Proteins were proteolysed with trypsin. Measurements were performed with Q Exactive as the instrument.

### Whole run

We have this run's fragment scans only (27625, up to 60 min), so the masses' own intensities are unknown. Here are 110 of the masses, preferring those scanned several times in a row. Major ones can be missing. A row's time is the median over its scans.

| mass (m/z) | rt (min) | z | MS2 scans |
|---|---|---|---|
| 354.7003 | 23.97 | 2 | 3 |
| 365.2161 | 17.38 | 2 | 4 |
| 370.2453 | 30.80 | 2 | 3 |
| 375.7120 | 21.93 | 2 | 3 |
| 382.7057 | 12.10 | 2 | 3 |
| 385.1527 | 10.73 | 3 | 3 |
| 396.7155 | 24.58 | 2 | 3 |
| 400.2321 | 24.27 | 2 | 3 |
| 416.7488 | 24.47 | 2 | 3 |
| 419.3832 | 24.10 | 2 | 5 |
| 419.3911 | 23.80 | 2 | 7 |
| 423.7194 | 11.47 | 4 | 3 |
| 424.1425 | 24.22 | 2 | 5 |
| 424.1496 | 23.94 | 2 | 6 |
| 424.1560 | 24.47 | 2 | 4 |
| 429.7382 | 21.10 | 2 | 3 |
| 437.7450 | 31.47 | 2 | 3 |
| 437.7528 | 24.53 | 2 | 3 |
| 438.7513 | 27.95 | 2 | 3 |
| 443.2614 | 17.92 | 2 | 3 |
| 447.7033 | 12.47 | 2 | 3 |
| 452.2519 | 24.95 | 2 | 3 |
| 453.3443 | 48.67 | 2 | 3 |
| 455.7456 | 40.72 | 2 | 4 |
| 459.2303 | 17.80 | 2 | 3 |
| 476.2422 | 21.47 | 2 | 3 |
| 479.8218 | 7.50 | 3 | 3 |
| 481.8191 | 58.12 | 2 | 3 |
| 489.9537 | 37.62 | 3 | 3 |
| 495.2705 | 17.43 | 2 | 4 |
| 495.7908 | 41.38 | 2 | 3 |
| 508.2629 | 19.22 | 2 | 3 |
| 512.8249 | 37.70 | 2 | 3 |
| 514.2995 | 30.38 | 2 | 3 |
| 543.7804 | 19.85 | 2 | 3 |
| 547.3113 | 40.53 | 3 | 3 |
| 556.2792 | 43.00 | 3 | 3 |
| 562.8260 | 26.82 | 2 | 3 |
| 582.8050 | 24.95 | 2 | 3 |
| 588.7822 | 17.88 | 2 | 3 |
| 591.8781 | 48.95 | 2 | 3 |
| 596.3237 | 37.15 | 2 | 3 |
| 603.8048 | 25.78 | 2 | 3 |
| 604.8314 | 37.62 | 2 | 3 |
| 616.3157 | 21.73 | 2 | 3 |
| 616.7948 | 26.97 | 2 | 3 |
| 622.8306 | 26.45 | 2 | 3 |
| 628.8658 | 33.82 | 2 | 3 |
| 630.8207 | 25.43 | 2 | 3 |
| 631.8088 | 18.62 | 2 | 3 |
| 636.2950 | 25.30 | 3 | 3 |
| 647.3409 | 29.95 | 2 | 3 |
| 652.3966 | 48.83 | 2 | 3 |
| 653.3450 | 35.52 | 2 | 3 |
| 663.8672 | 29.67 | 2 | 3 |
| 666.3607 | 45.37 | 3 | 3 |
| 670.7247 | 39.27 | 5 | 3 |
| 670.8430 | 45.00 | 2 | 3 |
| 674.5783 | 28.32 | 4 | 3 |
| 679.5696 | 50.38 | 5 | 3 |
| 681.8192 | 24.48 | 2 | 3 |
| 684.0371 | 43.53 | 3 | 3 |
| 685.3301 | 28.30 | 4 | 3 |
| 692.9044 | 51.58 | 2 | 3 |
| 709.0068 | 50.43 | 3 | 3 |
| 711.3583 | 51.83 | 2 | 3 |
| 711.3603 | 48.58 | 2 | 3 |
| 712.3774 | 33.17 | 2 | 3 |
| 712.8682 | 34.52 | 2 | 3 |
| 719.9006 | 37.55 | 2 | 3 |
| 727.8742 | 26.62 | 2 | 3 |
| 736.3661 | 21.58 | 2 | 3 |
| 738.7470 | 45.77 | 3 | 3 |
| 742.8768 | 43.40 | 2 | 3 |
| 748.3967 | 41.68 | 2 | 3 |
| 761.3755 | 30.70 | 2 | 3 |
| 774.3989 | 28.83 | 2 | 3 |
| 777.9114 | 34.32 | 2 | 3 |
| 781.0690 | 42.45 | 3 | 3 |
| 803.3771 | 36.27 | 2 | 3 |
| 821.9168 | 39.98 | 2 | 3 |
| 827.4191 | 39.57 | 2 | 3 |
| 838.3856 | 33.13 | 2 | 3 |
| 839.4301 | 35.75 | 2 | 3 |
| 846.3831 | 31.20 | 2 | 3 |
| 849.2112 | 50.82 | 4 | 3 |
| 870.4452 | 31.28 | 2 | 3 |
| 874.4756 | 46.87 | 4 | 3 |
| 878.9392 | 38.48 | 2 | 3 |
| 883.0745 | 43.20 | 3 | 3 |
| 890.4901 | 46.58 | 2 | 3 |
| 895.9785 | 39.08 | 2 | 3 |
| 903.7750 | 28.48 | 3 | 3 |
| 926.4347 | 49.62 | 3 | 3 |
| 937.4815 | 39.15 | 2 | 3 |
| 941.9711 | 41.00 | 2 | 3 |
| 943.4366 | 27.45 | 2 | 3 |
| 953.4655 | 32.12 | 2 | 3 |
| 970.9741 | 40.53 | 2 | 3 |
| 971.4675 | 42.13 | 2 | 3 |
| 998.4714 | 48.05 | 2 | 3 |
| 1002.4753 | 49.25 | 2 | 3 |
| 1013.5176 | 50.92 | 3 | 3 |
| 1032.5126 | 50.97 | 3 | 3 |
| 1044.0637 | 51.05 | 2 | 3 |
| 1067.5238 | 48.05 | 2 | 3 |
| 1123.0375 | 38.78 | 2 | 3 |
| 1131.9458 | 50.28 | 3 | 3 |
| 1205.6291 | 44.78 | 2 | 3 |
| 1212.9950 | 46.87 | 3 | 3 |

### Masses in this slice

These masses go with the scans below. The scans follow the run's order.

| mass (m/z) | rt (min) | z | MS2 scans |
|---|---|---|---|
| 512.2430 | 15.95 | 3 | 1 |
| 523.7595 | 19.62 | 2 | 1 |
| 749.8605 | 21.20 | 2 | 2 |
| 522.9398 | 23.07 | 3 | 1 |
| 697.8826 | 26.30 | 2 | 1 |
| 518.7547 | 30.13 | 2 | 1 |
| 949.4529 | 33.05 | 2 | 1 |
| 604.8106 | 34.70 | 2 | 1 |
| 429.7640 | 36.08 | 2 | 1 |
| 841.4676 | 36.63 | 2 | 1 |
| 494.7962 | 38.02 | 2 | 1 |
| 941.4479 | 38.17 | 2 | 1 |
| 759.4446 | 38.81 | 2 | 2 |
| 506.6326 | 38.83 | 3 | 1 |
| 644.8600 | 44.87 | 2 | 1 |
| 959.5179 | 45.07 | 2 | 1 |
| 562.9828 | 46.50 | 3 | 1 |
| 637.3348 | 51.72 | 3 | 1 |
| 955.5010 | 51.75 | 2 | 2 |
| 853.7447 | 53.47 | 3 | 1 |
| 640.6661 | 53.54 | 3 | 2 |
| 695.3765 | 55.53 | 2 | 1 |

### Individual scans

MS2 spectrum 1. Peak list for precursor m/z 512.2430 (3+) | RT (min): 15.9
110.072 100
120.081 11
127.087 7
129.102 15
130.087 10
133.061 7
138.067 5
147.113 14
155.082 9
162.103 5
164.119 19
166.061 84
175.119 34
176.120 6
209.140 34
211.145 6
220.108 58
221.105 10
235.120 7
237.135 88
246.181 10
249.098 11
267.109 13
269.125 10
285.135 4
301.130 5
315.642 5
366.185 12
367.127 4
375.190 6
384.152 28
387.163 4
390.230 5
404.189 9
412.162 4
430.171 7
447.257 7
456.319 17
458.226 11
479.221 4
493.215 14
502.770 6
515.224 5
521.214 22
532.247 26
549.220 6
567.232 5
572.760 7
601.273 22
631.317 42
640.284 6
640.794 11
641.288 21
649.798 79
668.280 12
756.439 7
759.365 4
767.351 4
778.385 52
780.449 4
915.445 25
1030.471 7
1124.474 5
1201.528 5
Fragment matches: imm(H) = 110.07, imm(F) = 120.08, int. PG-CO = 127.09, int. PG = 155.08, y1+ = 175.12, a2+ = 209.14, int. HP = 235.12, b2+ = 237.14, int. PGN = 269.13, int. HF = 285.14, int. PGND = 384.15, y3-NH3+ = 387.16, y3+ = 404.19, y7++ = 458.23, y12+++ = 479.22, y4-NH3+ = 515.22, int. PGNDH = 521.21, y4+ = 532.25, y9++ = 572.76, y10++ = 601.27, y5+ = 631.32, y11-H2O++ = 640.79, y11-NH3++ = 641.29, y11++ = 649.80, int. PGNDHF = 668.28, y6+ = 778.39, y7+ = 915.45, y8+ = 1030.47, y10+ = 1201.53
Candidate: VHPGNDHFVQNDR (confidence 99%)
Probably co-isolated: EHYHPLVK/2 at m/z 511.78, with y1+ = 147.11, y2+ = 246.18, b2+ = 267.11, b3+ = 430.17, y4+ = 456.32, b4+ = 567.23, y6+ = 756.44

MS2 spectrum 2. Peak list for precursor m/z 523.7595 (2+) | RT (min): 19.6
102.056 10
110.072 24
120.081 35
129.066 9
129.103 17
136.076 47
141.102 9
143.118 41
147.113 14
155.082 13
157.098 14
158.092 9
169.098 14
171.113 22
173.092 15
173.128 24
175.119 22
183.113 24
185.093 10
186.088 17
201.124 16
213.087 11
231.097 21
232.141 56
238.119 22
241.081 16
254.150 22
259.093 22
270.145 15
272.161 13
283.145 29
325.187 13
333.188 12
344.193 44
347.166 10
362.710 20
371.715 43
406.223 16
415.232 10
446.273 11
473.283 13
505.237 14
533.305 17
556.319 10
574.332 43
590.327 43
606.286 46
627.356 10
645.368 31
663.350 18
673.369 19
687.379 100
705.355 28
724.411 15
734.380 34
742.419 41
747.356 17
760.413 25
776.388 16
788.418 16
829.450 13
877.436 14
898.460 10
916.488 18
Fragment matches: a1+ = 102.06, y1-NH3+ = 158.09, y1+ = 175.12, a2+ = 231.10, y2+ = 232.14, b2-H2O+ = 241.08, int. LTG-H2O = 254.15, b2+ = 259.09, int. LTG = 272.16, y3+ = 333.19, y7++ = 344.19, y4+ = 446.27, y5+ = 533.31, y6+ = 590.33, y7+ = 687.38
Candidate: EETPGSLTGR (confidence 99%)

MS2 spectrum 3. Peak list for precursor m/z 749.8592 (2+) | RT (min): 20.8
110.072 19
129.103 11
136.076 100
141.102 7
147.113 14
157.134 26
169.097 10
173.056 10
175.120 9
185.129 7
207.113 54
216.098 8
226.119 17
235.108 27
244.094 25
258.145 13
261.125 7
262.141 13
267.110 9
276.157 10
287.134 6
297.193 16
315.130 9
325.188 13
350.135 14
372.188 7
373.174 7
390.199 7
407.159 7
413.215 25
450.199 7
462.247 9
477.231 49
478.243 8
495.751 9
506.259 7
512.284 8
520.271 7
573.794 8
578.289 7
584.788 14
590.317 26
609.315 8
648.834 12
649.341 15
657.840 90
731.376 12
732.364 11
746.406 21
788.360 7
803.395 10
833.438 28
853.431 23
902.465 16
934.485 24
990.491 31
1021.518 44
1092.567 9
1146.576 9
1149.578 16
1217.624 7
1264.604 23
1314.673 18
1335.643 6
Fragment matches: y1-H2O+ = 129.10, imm(Y) = 136.08, y1+ = 147.11, int. DG = 173.06, a2+ = 207.11, int. SQ = 216.10, b2+ = 235.11, int. QD = 244.09, y2+ = 262.14, int. ADGA = 315.13, b3+ = 350.14, y3-H2O+ = 372.19, y3-NH3+ = 373.17, y3+ = 390.20, b4+ = 407.16, y4+ = 477.23, y5+ = 590.32, y7+ = 746.41, y8+ = 833.44, y9+ = 934.49, y10+ = 1021.52, y12+ = 1149.58, y13+ = 1264.60, y14+ = 1335.64
Candidate: YADGASTSGVISQDK (confidence 99%)

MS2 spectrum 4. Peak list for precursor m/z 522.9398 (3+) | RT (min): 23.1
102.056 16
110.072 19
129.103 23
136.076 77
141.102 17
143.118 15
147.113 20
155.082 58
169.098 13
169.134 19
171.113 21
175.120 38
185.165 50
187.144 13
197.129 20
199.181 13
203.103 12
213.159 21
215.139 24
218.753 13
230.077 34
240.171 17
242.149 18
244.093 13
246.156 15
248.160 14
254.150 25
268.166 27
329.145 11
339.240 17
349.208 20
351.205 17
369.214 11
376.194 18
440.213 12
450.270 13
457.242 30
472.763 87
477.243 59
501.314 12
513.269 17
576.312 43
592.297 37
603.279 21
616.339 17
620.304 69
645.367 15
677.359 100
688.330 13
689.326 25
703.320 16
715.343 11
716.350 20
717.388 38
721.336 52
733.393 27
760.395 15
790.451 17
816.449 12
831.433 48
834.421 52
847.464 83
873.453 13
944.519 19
Fragment matches: imm(E) = 102.06, y1-H2O+ = 129.10, imm(Y) = 136.08, y1+ = 147.11, y2+ = 248.16, int. AEQ = 329.15, y3+ = 349.21, b4-NH3+ = 440.21, b4+ = 457.24, y5+ = 592.30, b5-NH3+ = 603.28, b5+ = 620.30, y6-H2O+ = 703.32, y6+ = 721.34, b6+ = 733.39, y7+ = 834.42
Candidate: KAEQYLLENETTK (confidence 99%)

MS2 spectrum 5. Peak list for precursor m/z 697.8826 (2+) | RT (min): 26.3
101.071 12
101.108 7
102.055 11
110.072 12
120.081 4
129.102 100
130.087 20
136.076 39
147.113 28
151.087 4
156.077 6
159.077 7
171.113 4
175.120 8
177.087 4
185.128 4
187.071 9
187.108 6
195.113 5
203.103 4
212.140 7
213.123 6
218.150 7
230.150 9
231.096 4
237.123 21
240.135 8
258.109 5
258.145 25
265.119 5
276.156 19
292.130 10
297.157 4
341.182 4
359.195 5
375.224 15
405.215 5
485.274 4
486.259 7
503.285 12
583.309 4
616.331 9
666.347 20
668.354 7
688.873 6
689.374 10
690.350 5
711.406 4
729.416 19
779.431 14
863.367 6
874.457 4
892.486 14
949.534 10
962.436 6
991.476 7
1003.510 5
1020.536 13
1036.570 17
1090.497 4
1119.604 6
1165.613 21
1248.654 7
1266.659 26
Fragment matches: imm(Q) = 101.07, a1+ = 101.11, imm(E) = 102.06, y1-H2O+ = 129.10, y1-NH3+ = 130.09, imm(Y) = 136.08, y1+ = 147.11, int. GL = 171.11, int. TE-CO = 203.10, b2-H2O+ = 212.14, b2-NH3+ = 213.12, b2+ = 230.15, int. TE = 231.10, y2-H2O+ = 258.15, y2+ = 276.16, int. YQ = 292.13, b3-H2O+ = 341.18, b3+ = 359.20, y3+ = 375.22, int. LYQ = 405.22, y4-H2O+ = 485.27, y4-NH3+ = 486.26, y4+ = 503.29, y10++ = 583.31, b6+ = 616.33, y5+ = 666.35, prec-H2O++ = 688.87, prec-NH3++ = 689.37, b7-H2O+ = 711.41, b7+ = 729.42, y6+ = 779.43, b8+ = 892.49, y8+ = 949.53, b9-NH3+ = 1003.51, b9+ = 1020.54, y9+ = 1036.57, b10+ = 1119.60, y10+ = 1165.61, b11+ = 1248.65, y11+ = 1266.66
Candidate: KTESGLLYQVEK (confidence 99%)

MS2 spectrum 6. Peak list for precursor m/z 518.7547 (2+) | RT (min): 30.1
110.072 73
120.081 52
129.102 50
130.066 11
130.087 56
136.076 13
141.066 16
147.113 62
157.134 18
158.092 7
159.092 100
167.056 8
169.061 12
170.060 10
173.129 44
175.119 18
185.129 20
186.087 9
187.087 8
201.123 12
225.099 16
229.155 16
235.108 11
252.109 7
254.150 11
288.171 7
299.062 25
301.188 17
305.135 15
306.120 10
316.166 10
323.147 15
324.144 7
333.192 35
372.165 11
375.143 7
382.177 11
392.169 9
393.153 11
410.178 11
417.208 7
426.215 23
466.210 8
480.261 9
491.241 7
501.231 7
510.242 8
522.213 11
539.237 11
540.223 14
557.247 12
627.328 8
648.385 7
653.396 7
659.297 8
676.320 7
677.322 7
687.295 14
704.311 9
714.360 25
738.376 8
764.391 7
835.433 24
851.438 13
Fragment matches: imm(H) = 110.07, imm(F) = 120.08, y1-H2O+ = 129.10, y1-NH3+ = 130.09, y1+ = 147.11, a2+ = 158.09, imm(W) = 159.09, b2-NH3+ = 169.06, b2+ = 186.09, int. HS = 225.10, int. SF = 235.11, int. NH = 252.11, b3-H2O+ = 305.14, b3-NH3+ = 306.12, y2-NH3+ = 316.17, b3+ = 323.15, y2+ = 333.19, int. HSF = 372.17, int. SFF = 382.18, b4-H2O+ = 392.17, b4-NH3+ = 393.15, b4+ = 410.18, y6-H2O++ = 417.21, y6++ = 426.22, y3+ = 480.26, prec-NH3++ = 510.24, b5-H2O+ = 539.24, b5-NH3+ = 540.22, b5+ = 557.25, y4+ = 627.33, a6+ = 676.32, b6+ = 704.31, y5+ = 714.36
Candidate: ANHSFFWK (confidence 99%)

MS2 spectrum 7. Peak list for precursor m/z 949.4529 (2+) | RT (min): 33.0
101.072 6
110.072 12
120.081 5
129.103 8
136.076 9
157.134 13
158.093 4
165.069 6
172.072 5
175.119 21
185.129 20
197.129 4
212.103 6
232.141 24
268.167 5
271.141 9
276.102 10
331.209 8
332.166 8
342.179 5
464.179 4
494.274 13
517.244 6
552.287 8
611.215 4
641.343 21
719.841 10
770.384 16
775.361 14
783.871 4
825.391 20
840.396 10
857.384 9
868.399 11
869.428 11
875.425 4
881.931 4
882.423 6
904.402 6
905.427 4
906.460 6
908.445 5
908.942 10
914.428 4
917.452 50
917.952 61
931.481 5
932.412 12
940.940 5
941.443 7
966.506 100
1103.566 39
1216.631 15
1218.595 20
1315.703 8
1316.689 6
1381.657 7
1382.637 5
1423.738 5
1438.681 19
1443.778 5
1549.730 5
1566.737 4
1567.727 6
Fragment matches: imm(Q) = 101.07, imm(H) = 110.07, imm(F) = 120.08, imm(Y) = 136.08, a2+ = 157.13, y1-NH3+ = 158.09, y1+ = 175.12, b2+ = 185.13, int. PV = 197.13, y2+ = 232.14, b3-CH4SO+ = 268.17, int. M[Oxidation]Q = 276.10, y3+ = 331.21, b3+ = 332.17, int. QGYD = 464.18, y4+ = 494.27, b5+ = 517.24, y9++ = 552.29, y5+ = 641.34, y12++ = 719.84, y6+ = 770.38, y13-NH3++ = 775.36, y13++ = 783.87, y14-CH4SO++ = 825.39, y14++ = 857.38, b8-CH4SO+ = 868.40, y15-NH3++ = 905.43, prec-CH4SO++ = 917.45, prec-CH4SO++ 13C = 917.95, prec-NH3++ = 940.94, prec-NH3++ 13C = 941.44, y8+ = 966.51, y9+ = 1103.57, y10+ = 1218.60, y11+ = 1381.66, y12+ = 1438.68, y13+ = 1566.74, y13+ 13C = 1567.73
Candidate: ALM[Oxidation]QGYDHPVEFYVGR (confidence 99%)

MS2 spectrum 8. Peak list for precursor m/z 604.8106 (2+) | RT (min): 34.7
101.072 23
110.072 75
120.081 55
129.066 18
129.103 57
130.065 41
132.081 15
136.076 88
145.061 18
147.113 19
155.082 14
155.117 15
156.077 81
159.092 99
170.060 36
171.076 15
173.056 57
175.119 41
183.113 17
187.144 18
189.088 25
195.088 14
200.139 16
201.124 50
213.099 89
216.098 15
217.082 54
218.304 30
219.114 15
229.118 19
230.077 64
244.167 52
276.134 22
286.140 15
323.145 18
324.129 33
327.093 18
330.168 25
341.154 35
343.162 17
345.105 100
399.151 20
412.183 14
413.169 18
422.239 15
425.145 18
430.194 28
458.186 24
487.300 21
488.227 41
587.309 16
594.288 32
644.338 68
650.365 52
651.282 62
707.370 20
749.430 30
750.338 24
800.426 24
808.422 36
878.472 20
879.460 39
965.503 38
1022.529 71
Fragment matches: imm(Q) = 101.07, imm(Y) = 136.08, imm(W) = 159.09, y1+ = 175.12, y4+ = 487.30, y5+ = 650.37, y6+ = 749.43, y7+ = 878.47, y8+ = 965.50, y9+ = 1022.53
Candidate: WGSEVYQALR (confidence 99%)

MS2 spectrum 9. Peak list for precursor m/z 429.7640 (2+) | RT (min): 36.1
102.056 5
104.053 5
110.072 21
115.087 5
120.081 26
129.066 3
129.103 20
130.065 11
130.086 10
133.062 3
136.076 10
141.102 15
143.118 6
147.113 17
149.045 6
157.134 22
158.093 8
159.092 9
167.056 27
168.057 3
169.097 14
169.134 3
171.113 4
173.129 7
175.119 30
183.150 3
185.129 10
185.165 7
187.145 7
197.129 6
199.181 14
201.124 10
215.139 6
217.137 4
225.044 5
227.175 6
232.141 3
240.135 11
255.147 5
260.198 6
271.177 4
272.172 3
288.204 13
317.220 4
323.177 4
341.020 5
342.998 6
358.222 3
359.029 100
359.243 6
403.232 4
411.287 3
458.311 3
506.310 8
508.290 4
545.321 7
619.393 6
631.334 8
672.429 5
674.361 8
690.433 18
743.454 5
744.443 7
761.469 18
Fragment matches: imm(F) = 120.08, a2+ = 141.10, y1-NH3+ = 158.09, b2+ = 169.10, y1+ = 175.12, b3+ = 240.14, y2-NH3+ = 271.18, y2+ = 288.20, y3+ = 359.24, int. AALF = 403.23, y4+ = 506.31, y5+ = 619.39, y6+ = 690.43, y7-NH3+ = 744.44, y7+ = 761.47
Candidate: PAALFAIR (confidence 99%)

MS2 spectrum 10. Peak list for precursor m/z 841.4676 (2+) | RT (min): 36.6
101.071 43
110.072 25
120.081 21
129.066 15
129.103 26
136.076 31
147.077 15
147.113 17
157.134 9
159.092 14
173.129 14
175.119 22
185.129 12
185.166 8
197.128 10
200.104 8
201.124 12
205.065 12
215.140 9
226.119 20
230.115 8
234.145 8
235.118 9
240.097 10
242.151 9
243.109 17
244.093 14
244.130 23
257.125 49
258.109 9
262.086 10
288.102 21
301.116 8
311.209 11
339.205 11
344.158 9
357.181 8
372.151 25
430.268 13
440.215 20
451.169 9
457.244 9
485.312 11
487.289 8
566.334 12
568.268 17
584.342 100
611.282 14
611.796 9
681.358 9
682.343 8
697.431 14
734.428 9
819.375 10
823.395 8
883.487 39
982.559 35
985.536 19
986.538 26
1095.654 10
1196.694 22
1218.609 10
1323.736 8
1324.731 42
Fragment matches: -
Candidate: not identified

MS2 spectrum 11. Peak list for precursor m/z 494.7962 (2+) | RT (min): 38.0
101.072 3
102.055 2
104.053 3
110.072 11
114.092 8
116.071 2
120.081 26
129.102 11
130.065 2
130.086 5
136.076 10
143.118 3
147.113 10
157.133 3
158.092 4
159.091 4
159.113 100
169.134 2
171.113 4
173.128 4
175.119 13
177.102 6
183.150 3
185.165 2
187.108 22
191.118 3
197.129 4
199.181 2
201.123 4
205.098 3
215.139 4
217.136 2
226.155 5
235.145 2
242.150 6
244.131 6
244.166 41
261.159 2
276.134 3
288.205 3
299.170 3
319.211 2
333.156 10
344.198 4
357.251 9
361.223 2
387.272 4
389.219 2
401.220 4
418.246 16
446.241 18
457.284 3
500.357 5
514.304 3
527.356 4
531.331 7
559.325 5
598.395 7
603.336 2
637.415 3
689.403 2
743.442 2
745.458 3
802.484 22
Fragment matches: imm(F) = 120.08, y1-H2O+ = 129.10, y1-NH3+ = 130.09, int. GI-CO = 143.12, y1+ = 147.11, a2+ = 159.11, int. GI = 171.11, int. GF-CO = 177.10, b2+ = 187.11, int. GF = 205.10, y2-H2O+ = 226.16, int. AGI = 242.15, b3+ = 244.13, y2+ = 244.17, int. GFA = 276.13, int. GFAG = 333.16, y3+ = 357.25, int. FAGI = 389.22, y5+ = 527.36, y6+ = 598.40, y7+ = 745.46, y8+ = 802.48
Candidate: SVGFAGIIPK (confidence 99%)

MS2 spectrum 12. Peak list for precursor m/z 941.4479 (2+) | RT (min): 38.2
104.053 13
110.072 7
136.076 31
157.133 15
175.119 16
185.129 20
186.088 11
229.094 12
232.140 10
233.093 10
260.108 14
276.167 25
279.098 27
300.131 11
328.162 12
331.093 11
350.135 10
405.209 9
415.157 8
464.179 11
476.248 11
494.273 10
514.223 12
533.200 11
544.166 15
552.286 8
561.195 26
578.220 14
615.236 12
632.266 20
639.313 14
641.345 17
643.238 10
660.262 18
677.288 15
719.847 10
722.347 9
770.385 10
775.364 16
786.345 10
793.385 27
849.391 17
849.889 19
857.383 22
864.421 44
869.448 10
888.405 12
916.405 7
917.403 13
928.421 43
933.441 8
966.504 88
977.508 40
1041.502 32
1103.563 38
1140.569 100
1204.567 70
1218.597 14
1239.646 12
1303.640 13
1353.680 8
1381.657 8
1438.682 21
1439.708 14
Compared with scan 7, the neutral mass is about 16.01 Da lighter. Shared peaks include scan 7's y6+, y8+, y9+, y9++, y10+, y11+, y12+ and y12++. Moved by the same mass, divided by the ion's charge: that scan's y14++ to 849.39.
Fragment matches: imm(M) = 104.05, imm(H) = 110.07, imm(Y) = 136.08, a2+ = 157.13, y1+ = 175.12, b2+ = 185.13, y2+ = 232.14, y4+ = 494.27, y9++ = 552.29, y5+ = 641.35, y12++ = 719.85, y6+ = 770.39, y13-NH3++ = 775.36, y14++ = 849.39, y14++ 13C = 849.89, y7+ = 869.45, a8+ = 888.41, b8+ = 916.41, y8+ = 966.50, y9+ = 1103.56, y10+ = 1218.60, y11+ = 1381.66, y12+ = 1438.68
Candidate: ALMQGYDHPVEFYVGR (confidence 90%)
Probably co-isolated: YDANNVYLAAM[Oxidation]YAETR/2 at m/z 940.93, with y2+ = 276.17, b2+ = 279.10, b3+ = 350.14, y3+ = 405.21, b4+ = 464.18, y4+ = 476.25, b5+ = 578.22, y5+ = 639.31, b6+ = 677.29, y6+ = 786.35, y7+ = 857.38, y8+ = 928.42, y9+ = 1041.50, y10+ = 1204.57, y11+ = 1303.64

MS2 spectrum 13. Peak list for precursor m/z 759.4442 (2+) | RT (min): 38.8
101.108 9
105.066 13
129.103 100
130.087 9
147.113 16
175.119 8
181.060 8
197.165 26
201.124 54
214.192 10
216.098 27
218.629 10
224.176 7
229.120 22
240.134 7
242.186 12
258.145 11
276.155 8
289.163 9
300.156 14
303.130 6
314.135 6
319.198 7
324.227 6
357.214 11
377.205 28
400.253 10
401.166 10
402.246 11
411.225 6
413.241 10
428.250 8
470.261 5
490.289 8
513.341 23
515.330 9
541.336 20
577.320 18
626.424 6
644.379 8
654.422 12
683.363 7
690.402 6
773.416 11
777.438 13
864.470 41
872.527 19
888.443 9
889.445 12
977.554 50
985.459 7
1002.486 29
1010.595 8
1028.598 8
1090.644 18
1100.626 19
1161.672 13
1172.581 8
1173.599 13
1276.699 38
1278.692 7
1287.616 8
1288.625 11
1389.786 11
Fragment matches: a1+ = 101.11, y1-H2O+ = 129.10, y1-NH3+ = 130.09, y1+ = 147.11, int. IS = 201.12, a2+ = 214.19, b2-H2O+ = 224.18, b2+ = 242.19, y2-H2O+ = 258.15, y2+ = 276.16, int. IDA = 300.16, b3+ = 357.21, y3+ = 377.21, a4+ = 400.25, b4-NH3+ = 411.23, int. IDAI = 413.24, b4+ = 428.25, y4+ = 490.29, a5+ = 513.34, b5+ = 541.34, y5+ = 577.32, a6+ = 626.42, b6+ = 654.42, y6+ = 690.40, y7+ = 777.44, y8+ = 864.47, y9+ = 977.55, b10-H2O+ = 1010.60, b10+ = 1028.60, y10+ = 1090.64, y11+ = 1161.67, y12+ = 1276.70, y13+ = 1389.79
Candidate: KIDAIISSLSITEK (confidence 99%)
Probably co-isolated: DLDGLNDEELLNR/2 at m/z 758.37, with y1+ = 175.12, b2+ = 229.12, y2+ = 289.16, b4+ = 401.17, y3+ = 402.25, y4+ = 515.33, y5+ = 644.38, y6+ = 773.42, y7+ = 888.44, y8+ = 1002.49, y11+ = 1287.62

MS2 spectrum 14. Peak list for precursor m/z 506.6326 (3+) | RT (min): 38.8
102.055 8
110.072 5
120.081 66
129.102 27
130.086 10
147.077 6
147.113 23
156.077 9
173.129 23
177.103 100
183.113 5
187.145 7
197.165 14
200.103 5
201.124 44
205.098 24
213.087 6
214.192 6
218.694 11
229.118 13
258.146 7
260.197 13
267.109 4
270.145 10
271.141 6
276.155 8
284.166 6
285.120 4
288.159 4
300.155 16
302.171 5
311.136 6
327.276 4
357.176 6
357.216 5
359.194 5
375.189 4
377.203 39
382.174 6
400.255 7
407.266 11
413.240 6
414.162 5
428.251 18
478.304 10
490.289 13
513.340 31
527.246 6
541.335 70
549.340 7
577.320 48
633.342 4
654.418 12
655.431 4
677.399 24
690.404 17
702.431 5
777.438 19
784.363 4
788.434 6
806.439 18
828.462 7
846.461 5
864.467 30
Same neutral mass as scan 13, in a different charge state and at about the same time. Shared peaks include that scan's y1+, y2+, y3+, y4+, y5+, y6+, y7+ and y8+.
Fragment matches: imm(E) = 102.06, y1-H2O+ = 129.10, y1-NH3+ = 130.09, y1+ = 147.11, a2+ = 214.19, y2-H2O+ = 258.15, y2+ = 276.16, int. IDA = 300.16, int. SIT = 302.17, b3+ = 357.22, y3-H2O+ = 359.19, int. SSLS = 375.19, y3+ = 377.20, a4+ = 400.26, int. IDAI = 413.24, b4+ = 428.25, y4+ = 490.29, a5+ = 513.34, b5+ = 541.34, y5+ = 577.32, b6+ = 654.42, y6+ = 690.40, y7+ = 777.44, y8-H2O+ = 846.46, y8+ = 864.47
Candidate: KIDAIISSLSITEK (confidence 99%)
Probably co-isolated: GFEGAAAFLK/2 at m/z 505.77, with b2+ = 205.10, y2+ = 260.20, y3+ = 407.27, y4+ = 478.30, y5+ = 549.34, y7+ = 677.40, y8+ = 806.44

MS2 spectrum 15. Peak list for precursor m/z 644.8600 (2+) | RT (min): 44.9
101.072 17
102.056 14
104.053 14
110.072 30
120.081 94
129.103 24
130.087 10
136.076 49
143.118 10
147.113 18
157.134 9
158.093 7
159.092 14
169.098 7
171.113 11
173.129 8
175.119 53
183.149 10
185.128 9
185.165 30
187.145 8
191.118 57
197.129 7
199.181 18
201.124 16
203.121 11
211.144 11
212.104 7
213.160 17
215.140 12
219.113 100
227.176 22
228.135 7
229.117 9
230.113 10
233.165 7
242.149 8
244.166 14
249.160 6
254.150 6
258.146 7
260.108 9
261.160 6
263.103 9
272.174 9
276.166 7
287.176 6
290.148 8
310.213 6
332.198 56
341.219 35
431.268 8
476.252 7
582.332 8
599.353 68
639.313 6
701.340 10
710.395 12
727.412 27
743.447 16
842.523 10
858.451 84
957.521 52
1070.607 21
Fragment matches: imm(Q) = 101.07, imm(M) = 104.05, imm(F) = 120.08, y1-NH3+ = 158.09, y1+ = 175.12, int. PL-CO = 183.15, int. LV-CO = 185.17, a2+ = 191.12, int. PL = 211.14, int. LV = 213.16, b2+ = 219.11, int. FL-CO = 233.17, int. MQ = 260.11, int. FL = 261.16, y2+ = 290.15, int. PLV = 310.21, b3+ = 332.20, b4+ = 431.27, y5-NH3+ = 582.33, y5+ = 599.35, y6+ = 727.41, y7+ = 858.45, y8+ = 957.52, y9+ = 1070.61
Candidate: AFLVMQPLVDR (confidence 99%)

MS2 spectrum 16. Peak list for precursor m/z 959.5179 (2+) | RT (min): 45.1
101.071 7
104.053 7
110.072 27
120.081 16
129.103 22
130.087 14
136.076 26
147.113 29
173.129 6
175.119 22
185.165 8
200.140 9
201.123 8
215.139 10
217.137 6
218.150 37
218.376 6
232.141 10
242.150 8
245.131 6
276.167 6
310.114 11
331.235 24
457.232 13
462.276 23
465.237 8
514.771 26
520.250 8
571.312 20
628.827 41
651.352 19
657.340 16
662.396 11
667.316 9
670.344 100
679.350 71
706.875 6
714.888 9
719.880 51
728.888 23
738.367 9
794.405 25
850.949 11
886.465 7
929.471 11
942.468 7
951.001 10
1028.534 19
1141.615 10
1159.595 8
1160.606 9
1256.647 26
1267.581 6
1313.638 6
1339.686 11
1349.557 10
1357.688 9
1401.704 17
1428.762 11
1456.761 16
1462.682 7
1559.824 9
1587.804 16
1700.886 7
Fragment matches: imm(M) = 104.05, imm(H) = 110.07, imm(F) = 120.08, y1-H2O+ = 129.10, y1-NH3+ = 130.09, imm(Y) = 136.08, y1+ = 147.11, y2-H2O+ = 200.14, y2-NH3+ = 201.12, int. ML-CO = 217.14, y2+ = 218.15, int. ML = 245.13, y3+ = 331.24, b3+ = 457.23, y4+ = 462.28, b8++ = 514.77, b9++ = 571.31, b10++ = 628.83, y6+ = 662.40, b11-H2O++ = 670.34, b11++ = 679.35, b12-H2O++ = 719.88, b12++ = 728.89, b13++ = 794.41, b14++ = 850.95, b15++ = 886.47, b7+ = 929.47, prec-NH3++ = 951.00, b8+ = 1028.53, b9+ = 1141.62, b10+ = 1256.65, b11-H2O+ = 1339.69, b11+ = 1357.69, a12+ = 1428.76, b12+ = 1456.76, b13+ = 1587.80, b14+ = 1700.89
Candidate: HYRPEFVVLDTVMLAK (confidence 99%)

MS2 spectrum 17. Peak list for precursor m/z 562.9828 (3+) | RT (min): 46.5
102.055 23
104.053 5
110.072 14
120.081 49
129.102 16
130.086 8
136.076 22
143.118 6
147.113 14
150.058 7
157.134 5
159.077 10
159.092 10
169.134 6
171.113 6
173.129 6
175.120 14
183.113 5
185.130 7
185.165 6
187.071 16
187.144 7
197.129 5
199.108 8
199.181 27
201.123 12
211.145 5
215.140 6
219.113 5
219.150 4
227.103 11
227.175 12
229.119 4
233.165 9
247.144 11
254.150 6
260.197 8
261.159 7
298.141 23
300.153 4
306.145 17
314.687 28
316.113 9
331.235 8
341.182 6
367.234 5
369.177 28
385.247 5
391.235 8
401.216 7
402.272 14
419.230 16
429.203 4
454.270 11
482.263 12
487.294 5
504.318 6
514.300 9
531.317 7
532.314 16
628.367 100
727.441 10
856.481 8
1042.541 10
Fragment matches: imm(E) = 102.06, imm(F) = 120.08, y1-H2O+ = 129.10, y1-NH3+ = 130.09, int. IG-CO = 143.12, y1+ = 147.11, int. AL-CO = 157.13, int. SA = 159.08, int. VP-CO = 169.13, int. IG = 171.11, int. LS-CO = 173.13, int. LS-H2O = 183.11, int. AL = 185.13, int. GE = 187.07, int. VP = 197.13, int. PE-CO = 199.11, a2+ = 199.18, int. LS = 201.12, int. AF = 219.11, int. PE = 227.10, b2+ = 227.18, int. EV = 229.12, int. FI-CO = 233.17, y2+ = 260.20, int. FI = 261.16, int. PEA = 298.14, int. SAF = 306.15, y6++ = 314.69, int. GEE = 316.11, y3+ = 331.24, b4-H2O+ = 367.23, int. PEAA = 369.18, b4+ = 385.25, y4+ = 402.27, int. LSAF = 419.23, int. PEAAL = 482.26, a5+ = 504.32, b5-H2O+ = 514.30, y5+ = 531.32, b5+ = 532.31, y6+ = 628.37, y7+ = 727.44, y8+ = 856.48, y10+ = 1042.54
Candidate: ILSAFIGEEVPEAALK (confidence 99%)

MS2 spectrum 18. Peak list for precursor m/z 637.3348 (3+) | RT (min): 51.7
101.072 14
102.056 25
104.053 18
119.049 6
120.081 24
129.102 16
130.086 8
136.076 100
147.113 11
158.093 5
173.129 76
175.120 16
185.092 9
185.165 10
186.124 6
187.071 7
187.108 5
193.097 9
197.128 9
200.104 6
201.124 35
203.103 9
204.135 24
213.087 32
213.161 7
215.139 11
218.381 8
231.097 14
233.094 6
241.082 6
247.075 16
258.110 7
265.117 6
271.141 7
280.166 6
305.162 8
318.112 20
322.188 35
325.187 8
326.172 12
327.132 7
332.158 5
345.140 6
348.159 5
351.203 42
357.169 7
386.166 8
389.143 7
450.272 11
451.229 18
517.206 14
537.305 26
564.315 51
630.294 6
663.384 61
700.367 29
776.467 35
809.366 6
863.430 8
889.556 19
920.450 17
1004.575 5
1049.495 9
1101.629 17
Fragment matches: imm(E) = 102.06, imm(F) = 120.08, imm(Y) = 136.08, y1-NH3+ = 158.09, a2+ = 173.13, y1+ = 175.12, int. PD-CO = 185.09, int. LV-CO = 185.17, b2+ = 201.12, int. TT = 203.10, int. PD = 213.09, int. LV = 213.16, int. TE = 231.10, int. YT = 265.12, y2-NH3+ = 305.16, y2+ = 322.19, int. PDL = 326.17, int. NPD = 327.13, int. TEN = 345.14, y3+ = 451.23, y4+ = 564.32, y5+ = 663.38, y6+ = 776.47, b7+ = 809.37, y7+ = 889.56, y8+ = 1004.58, y9+ = 1101.63
Candidate: TVYTTENPDLLVLEFR (confidence 99%)

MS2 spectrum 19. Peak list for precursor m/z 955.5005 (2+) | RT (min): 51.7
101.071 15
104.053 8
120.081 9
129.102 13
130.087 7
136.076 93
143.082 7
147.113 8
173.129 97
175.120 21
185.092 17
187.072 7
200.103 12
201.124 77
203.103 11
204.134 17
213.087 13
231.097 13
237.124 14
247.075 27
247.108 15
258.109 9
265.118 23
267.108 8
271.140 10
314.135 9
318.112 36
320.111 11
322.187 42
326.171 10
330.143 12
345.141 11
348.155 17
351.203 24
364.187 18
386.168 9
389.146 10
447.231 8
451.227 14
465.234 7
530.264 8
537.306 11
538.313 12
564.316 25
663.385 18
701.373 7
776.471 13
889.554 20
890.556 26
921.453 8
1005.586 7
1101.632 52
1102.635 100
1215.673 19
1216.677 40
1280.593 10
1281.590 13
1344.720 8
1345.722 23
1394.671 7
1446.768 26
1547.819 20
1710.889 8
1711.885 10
Same neutral mass as scan 18, in a different charge state and at about the same time. The peaks in common include that scan's y1+, y2+, y3+, y4+, y5+, y6+, y7+ and y9+.
Fragment matches: imm(F) = 120.08, imm(Y) = 136.08, a2+ = 173.13, y1+ = 175.12, int. PD-CO = 185.09, b2+ = 201.12, int. TT = 203.10, int. PD = 213.09, int. TE = 231.10, int. YT-CO = 237.12, int. YT-H2O = 247.11, int. YT = 265.12, y2+ = 322.19, int. PDL = 326.17, int. TEN = 345.14, b3+ = 364.19, y3+ = 451.23, b4+ = 465.23, y4+ = 564.32, y5+ = 663.39, y6+ = 776.47, y7+ = 889.55, y9+ = 1101.63, y10+ = 1215.67, y11+ = 1344.72
Candidate: TVYTTENPDLLVLEFR (confidence 99%)
Probably co-isolated: MDAAQLTEEGYYSVFGK/2 at m/z 954.94, with y1+ = 147.11, y2+ = 204.13, b2+ = 247.08, b3+ = 318.11, y3+ = 351.20, b4+ = 389.15, y5+ = 537.31

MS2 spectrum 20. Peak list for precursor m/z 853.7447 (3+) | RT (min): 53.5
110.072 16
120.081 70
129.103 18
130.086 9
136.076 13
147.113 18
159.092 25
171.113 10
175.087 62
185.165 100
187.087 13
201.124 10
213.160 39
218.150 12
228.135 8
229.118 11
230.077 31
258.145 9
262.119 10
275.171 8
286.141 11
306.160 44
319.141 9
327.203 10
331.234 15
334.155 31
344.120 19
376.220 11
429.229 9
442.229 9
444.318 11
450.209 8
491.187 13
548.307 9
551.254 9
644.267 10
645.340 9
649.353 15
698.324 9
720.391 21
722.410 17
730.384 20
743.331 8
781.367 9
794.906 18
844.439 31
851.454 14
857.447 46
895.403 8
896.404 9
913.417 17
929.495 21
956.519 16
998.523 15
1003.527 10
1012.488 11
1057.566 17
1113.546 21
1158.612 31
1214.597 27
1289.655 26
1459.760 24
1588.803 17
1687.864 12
Fragment matches: imm(H) = 110.07, imm(F) = 120.08, y1-H2O+ = 129.10, y1-NH3+ = 130.09, imm(Y) = 136.08, y1+ = 147.11, imm(W) = 159.09, y2-NH3+ = 201.12, y2+ = 218.15, a2+ = 306.16, y3+ = 331.23, b2+ = 334.16, y4+ = 444.32, int. PSHQ = 450.21, int. PSHQT = 551.25, int. PSHQTF = 698.32, y6+ = 722.41, y7+ = 851.45, y8+ = 998.52, y17-H2O++ = 1012.49, y9+ = 1113.55, y10+ = 1214.60
Candidate: FWPSHQTFTNVTDFEYDILAK (confidence 99%)
Probably co-isolated: VINDNFGIVEGLMTTVHATTATQK/3 at m/z 854.11, with b2+ = 213.16, y2+ = 275.17, b3+ = 327.20, y3+ = 376.22, b4+ = 442.23, y5+ = 548.31, y6+ = 649.35, y7+ = 720.39, y8+ = 857.45, y9+ = 956.52, y10+ = 1057.57, y11+ = 1158.61, y12+ = 1289.66, y14+ = 1459.76, y15+ = 1588.80, y16+ = 1687.86

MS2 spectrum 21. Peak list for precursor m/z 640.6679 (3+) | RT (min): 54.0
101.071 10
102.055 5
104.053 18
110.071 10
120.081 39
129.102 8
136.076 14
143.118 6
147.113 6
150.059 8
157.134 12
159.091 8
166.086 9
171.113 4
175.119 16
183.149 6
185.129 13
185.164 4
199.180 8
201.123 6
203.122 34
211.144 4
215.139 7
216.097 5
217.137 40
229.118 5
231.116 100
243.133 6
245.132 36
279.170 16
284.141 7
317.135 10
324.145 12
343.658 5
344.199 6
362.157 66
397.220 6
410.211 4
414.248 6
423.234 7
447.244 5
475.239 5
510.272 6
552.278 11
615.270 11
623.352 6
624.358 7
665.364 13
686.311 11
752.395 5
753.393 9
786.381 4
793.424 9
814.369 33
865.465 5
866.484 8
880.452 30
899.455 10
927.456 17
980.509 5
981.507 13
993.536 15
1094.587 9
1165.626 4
Fragment matches: imm(Q) = 101.07, imm(E) = 102.06, imm(F) = 120.08, y1+ = 175.12, b6++ = 343.66, y6++ = 397.22, y3+ = 423.23, y4+ = 552.28, b5+ = 615.27, y5+ = 665.36, b6+ = 686.31, y6+ = 793.42, b7+ = 814.37, y7+ = 880.45, a8+ = 899.46, b8+ = 927.46, y8+ = 993.54
Candidate: DRDEVAQILSQIEFTR (confidence 99%)

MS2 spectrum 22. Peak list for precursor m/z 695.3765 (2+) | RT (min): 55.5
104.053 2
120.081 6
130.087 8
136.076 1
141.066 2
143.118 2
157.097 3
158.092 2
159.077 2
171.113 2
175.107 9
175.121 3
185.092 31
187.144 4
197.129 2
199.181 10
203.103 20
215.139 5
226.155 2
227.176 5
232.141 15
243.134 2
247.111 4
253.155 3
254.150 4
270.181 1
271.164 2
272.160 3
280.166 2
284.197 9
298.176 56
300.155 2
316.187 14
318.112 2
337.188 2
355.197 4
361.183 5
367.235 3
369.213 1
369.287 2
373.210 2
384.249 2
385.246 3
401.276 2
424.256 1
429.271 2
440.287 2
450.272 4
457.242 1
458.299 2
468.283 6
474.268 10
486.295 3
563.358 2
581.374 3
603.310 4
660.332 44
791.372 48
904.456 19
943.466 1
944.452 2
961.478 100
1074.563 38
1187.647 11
Fragment matches: imm(M) = 104.05, int. LG-CO = 143.12, y1-NH3+ = 158.09, int. LG = 171.11, a2+ = 175.11, y1+ = 175.12, b2-H2O+ = 185.09, int. TL-CO = 187.14, int. TL-H2O = 197.13, int. LL-CO = 199.18, b2+ = 203.10, int. TL = 215.14, int. LL = 227.18, y2+ = 232.14, int. EL = 243.13, int. LLG = 284.20, b3-H2O+ = 298.18, int. GEL = 300.16, b3+ = 316.19, int. MGE = 318.11, y3+ = 361.18, int. TLLG = 385.25, a4+ = 401.28, b4+ = 429.27, y4-NH3+ = 457.24, a5+ = 458.30, b5-H2O+ = 468.28, y4+ = 474.27, b5+ = 486.30, y5+ = 603.31, y6+ = 660.33, y7+ = 791.37, y8+ = 904.46, y9-H2O+ = 943.47, y9-NH3+ = 944.45, y9+ = 961.48, y10+ = 1074.56, y11+ = 1187.65
Candidate: TTLLGLMGELEGR (confidence 99%)

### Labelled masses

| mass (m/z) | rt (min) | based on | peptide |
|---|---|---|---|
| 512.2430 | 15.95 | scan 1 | VHPGNDHFVQNDR |
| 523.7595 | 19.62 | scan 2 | EETPGSLTGR |
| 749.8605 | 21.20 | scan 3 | YADGASTSGVISQDK |
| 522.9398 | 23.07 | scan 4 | KAEQYLLENETTK |
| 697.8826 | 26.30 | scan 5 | KTESGLLYQVEK |
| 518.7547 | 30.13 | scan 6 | ANHSFFWK |
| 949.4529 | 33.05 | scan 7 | ALM[Oxidation]QGYDHPVEFYVGR |
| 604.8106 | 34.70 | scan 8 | WGSEVYQALR |
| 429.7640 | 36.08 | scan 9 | PAALFAIR |
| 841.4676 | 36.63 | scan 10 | not assigned |
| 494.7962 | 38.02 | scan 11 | SVGFAGIIPK |
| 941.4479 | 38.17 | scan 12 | ALMQGYDHPVEFYVGR |
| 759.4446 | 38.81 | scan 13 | KIDAIISSLSITEK |
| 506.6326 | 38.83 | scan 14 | KIDAIISSLSITEK |
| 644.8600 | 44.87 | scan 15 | AFLVMQPLVDR |
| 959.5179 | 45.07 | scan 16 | HYRPEFVVLDTVMLAK |
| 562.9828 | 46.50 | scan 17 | ILSAFIGEEVPEAALK |
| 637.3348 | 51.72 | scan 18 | TVYTTENPDLLVLEFR |
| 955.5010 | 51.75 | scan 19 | TVYTTENPDLLVLEFR |
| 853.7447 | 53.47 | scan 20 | FWPSHQTFTNVTDFEYDILAK |
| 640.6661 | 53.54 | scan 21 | DRDEVAQILSQIEFTR |
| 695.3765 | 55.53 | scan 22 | TTLLGLMGELEGR |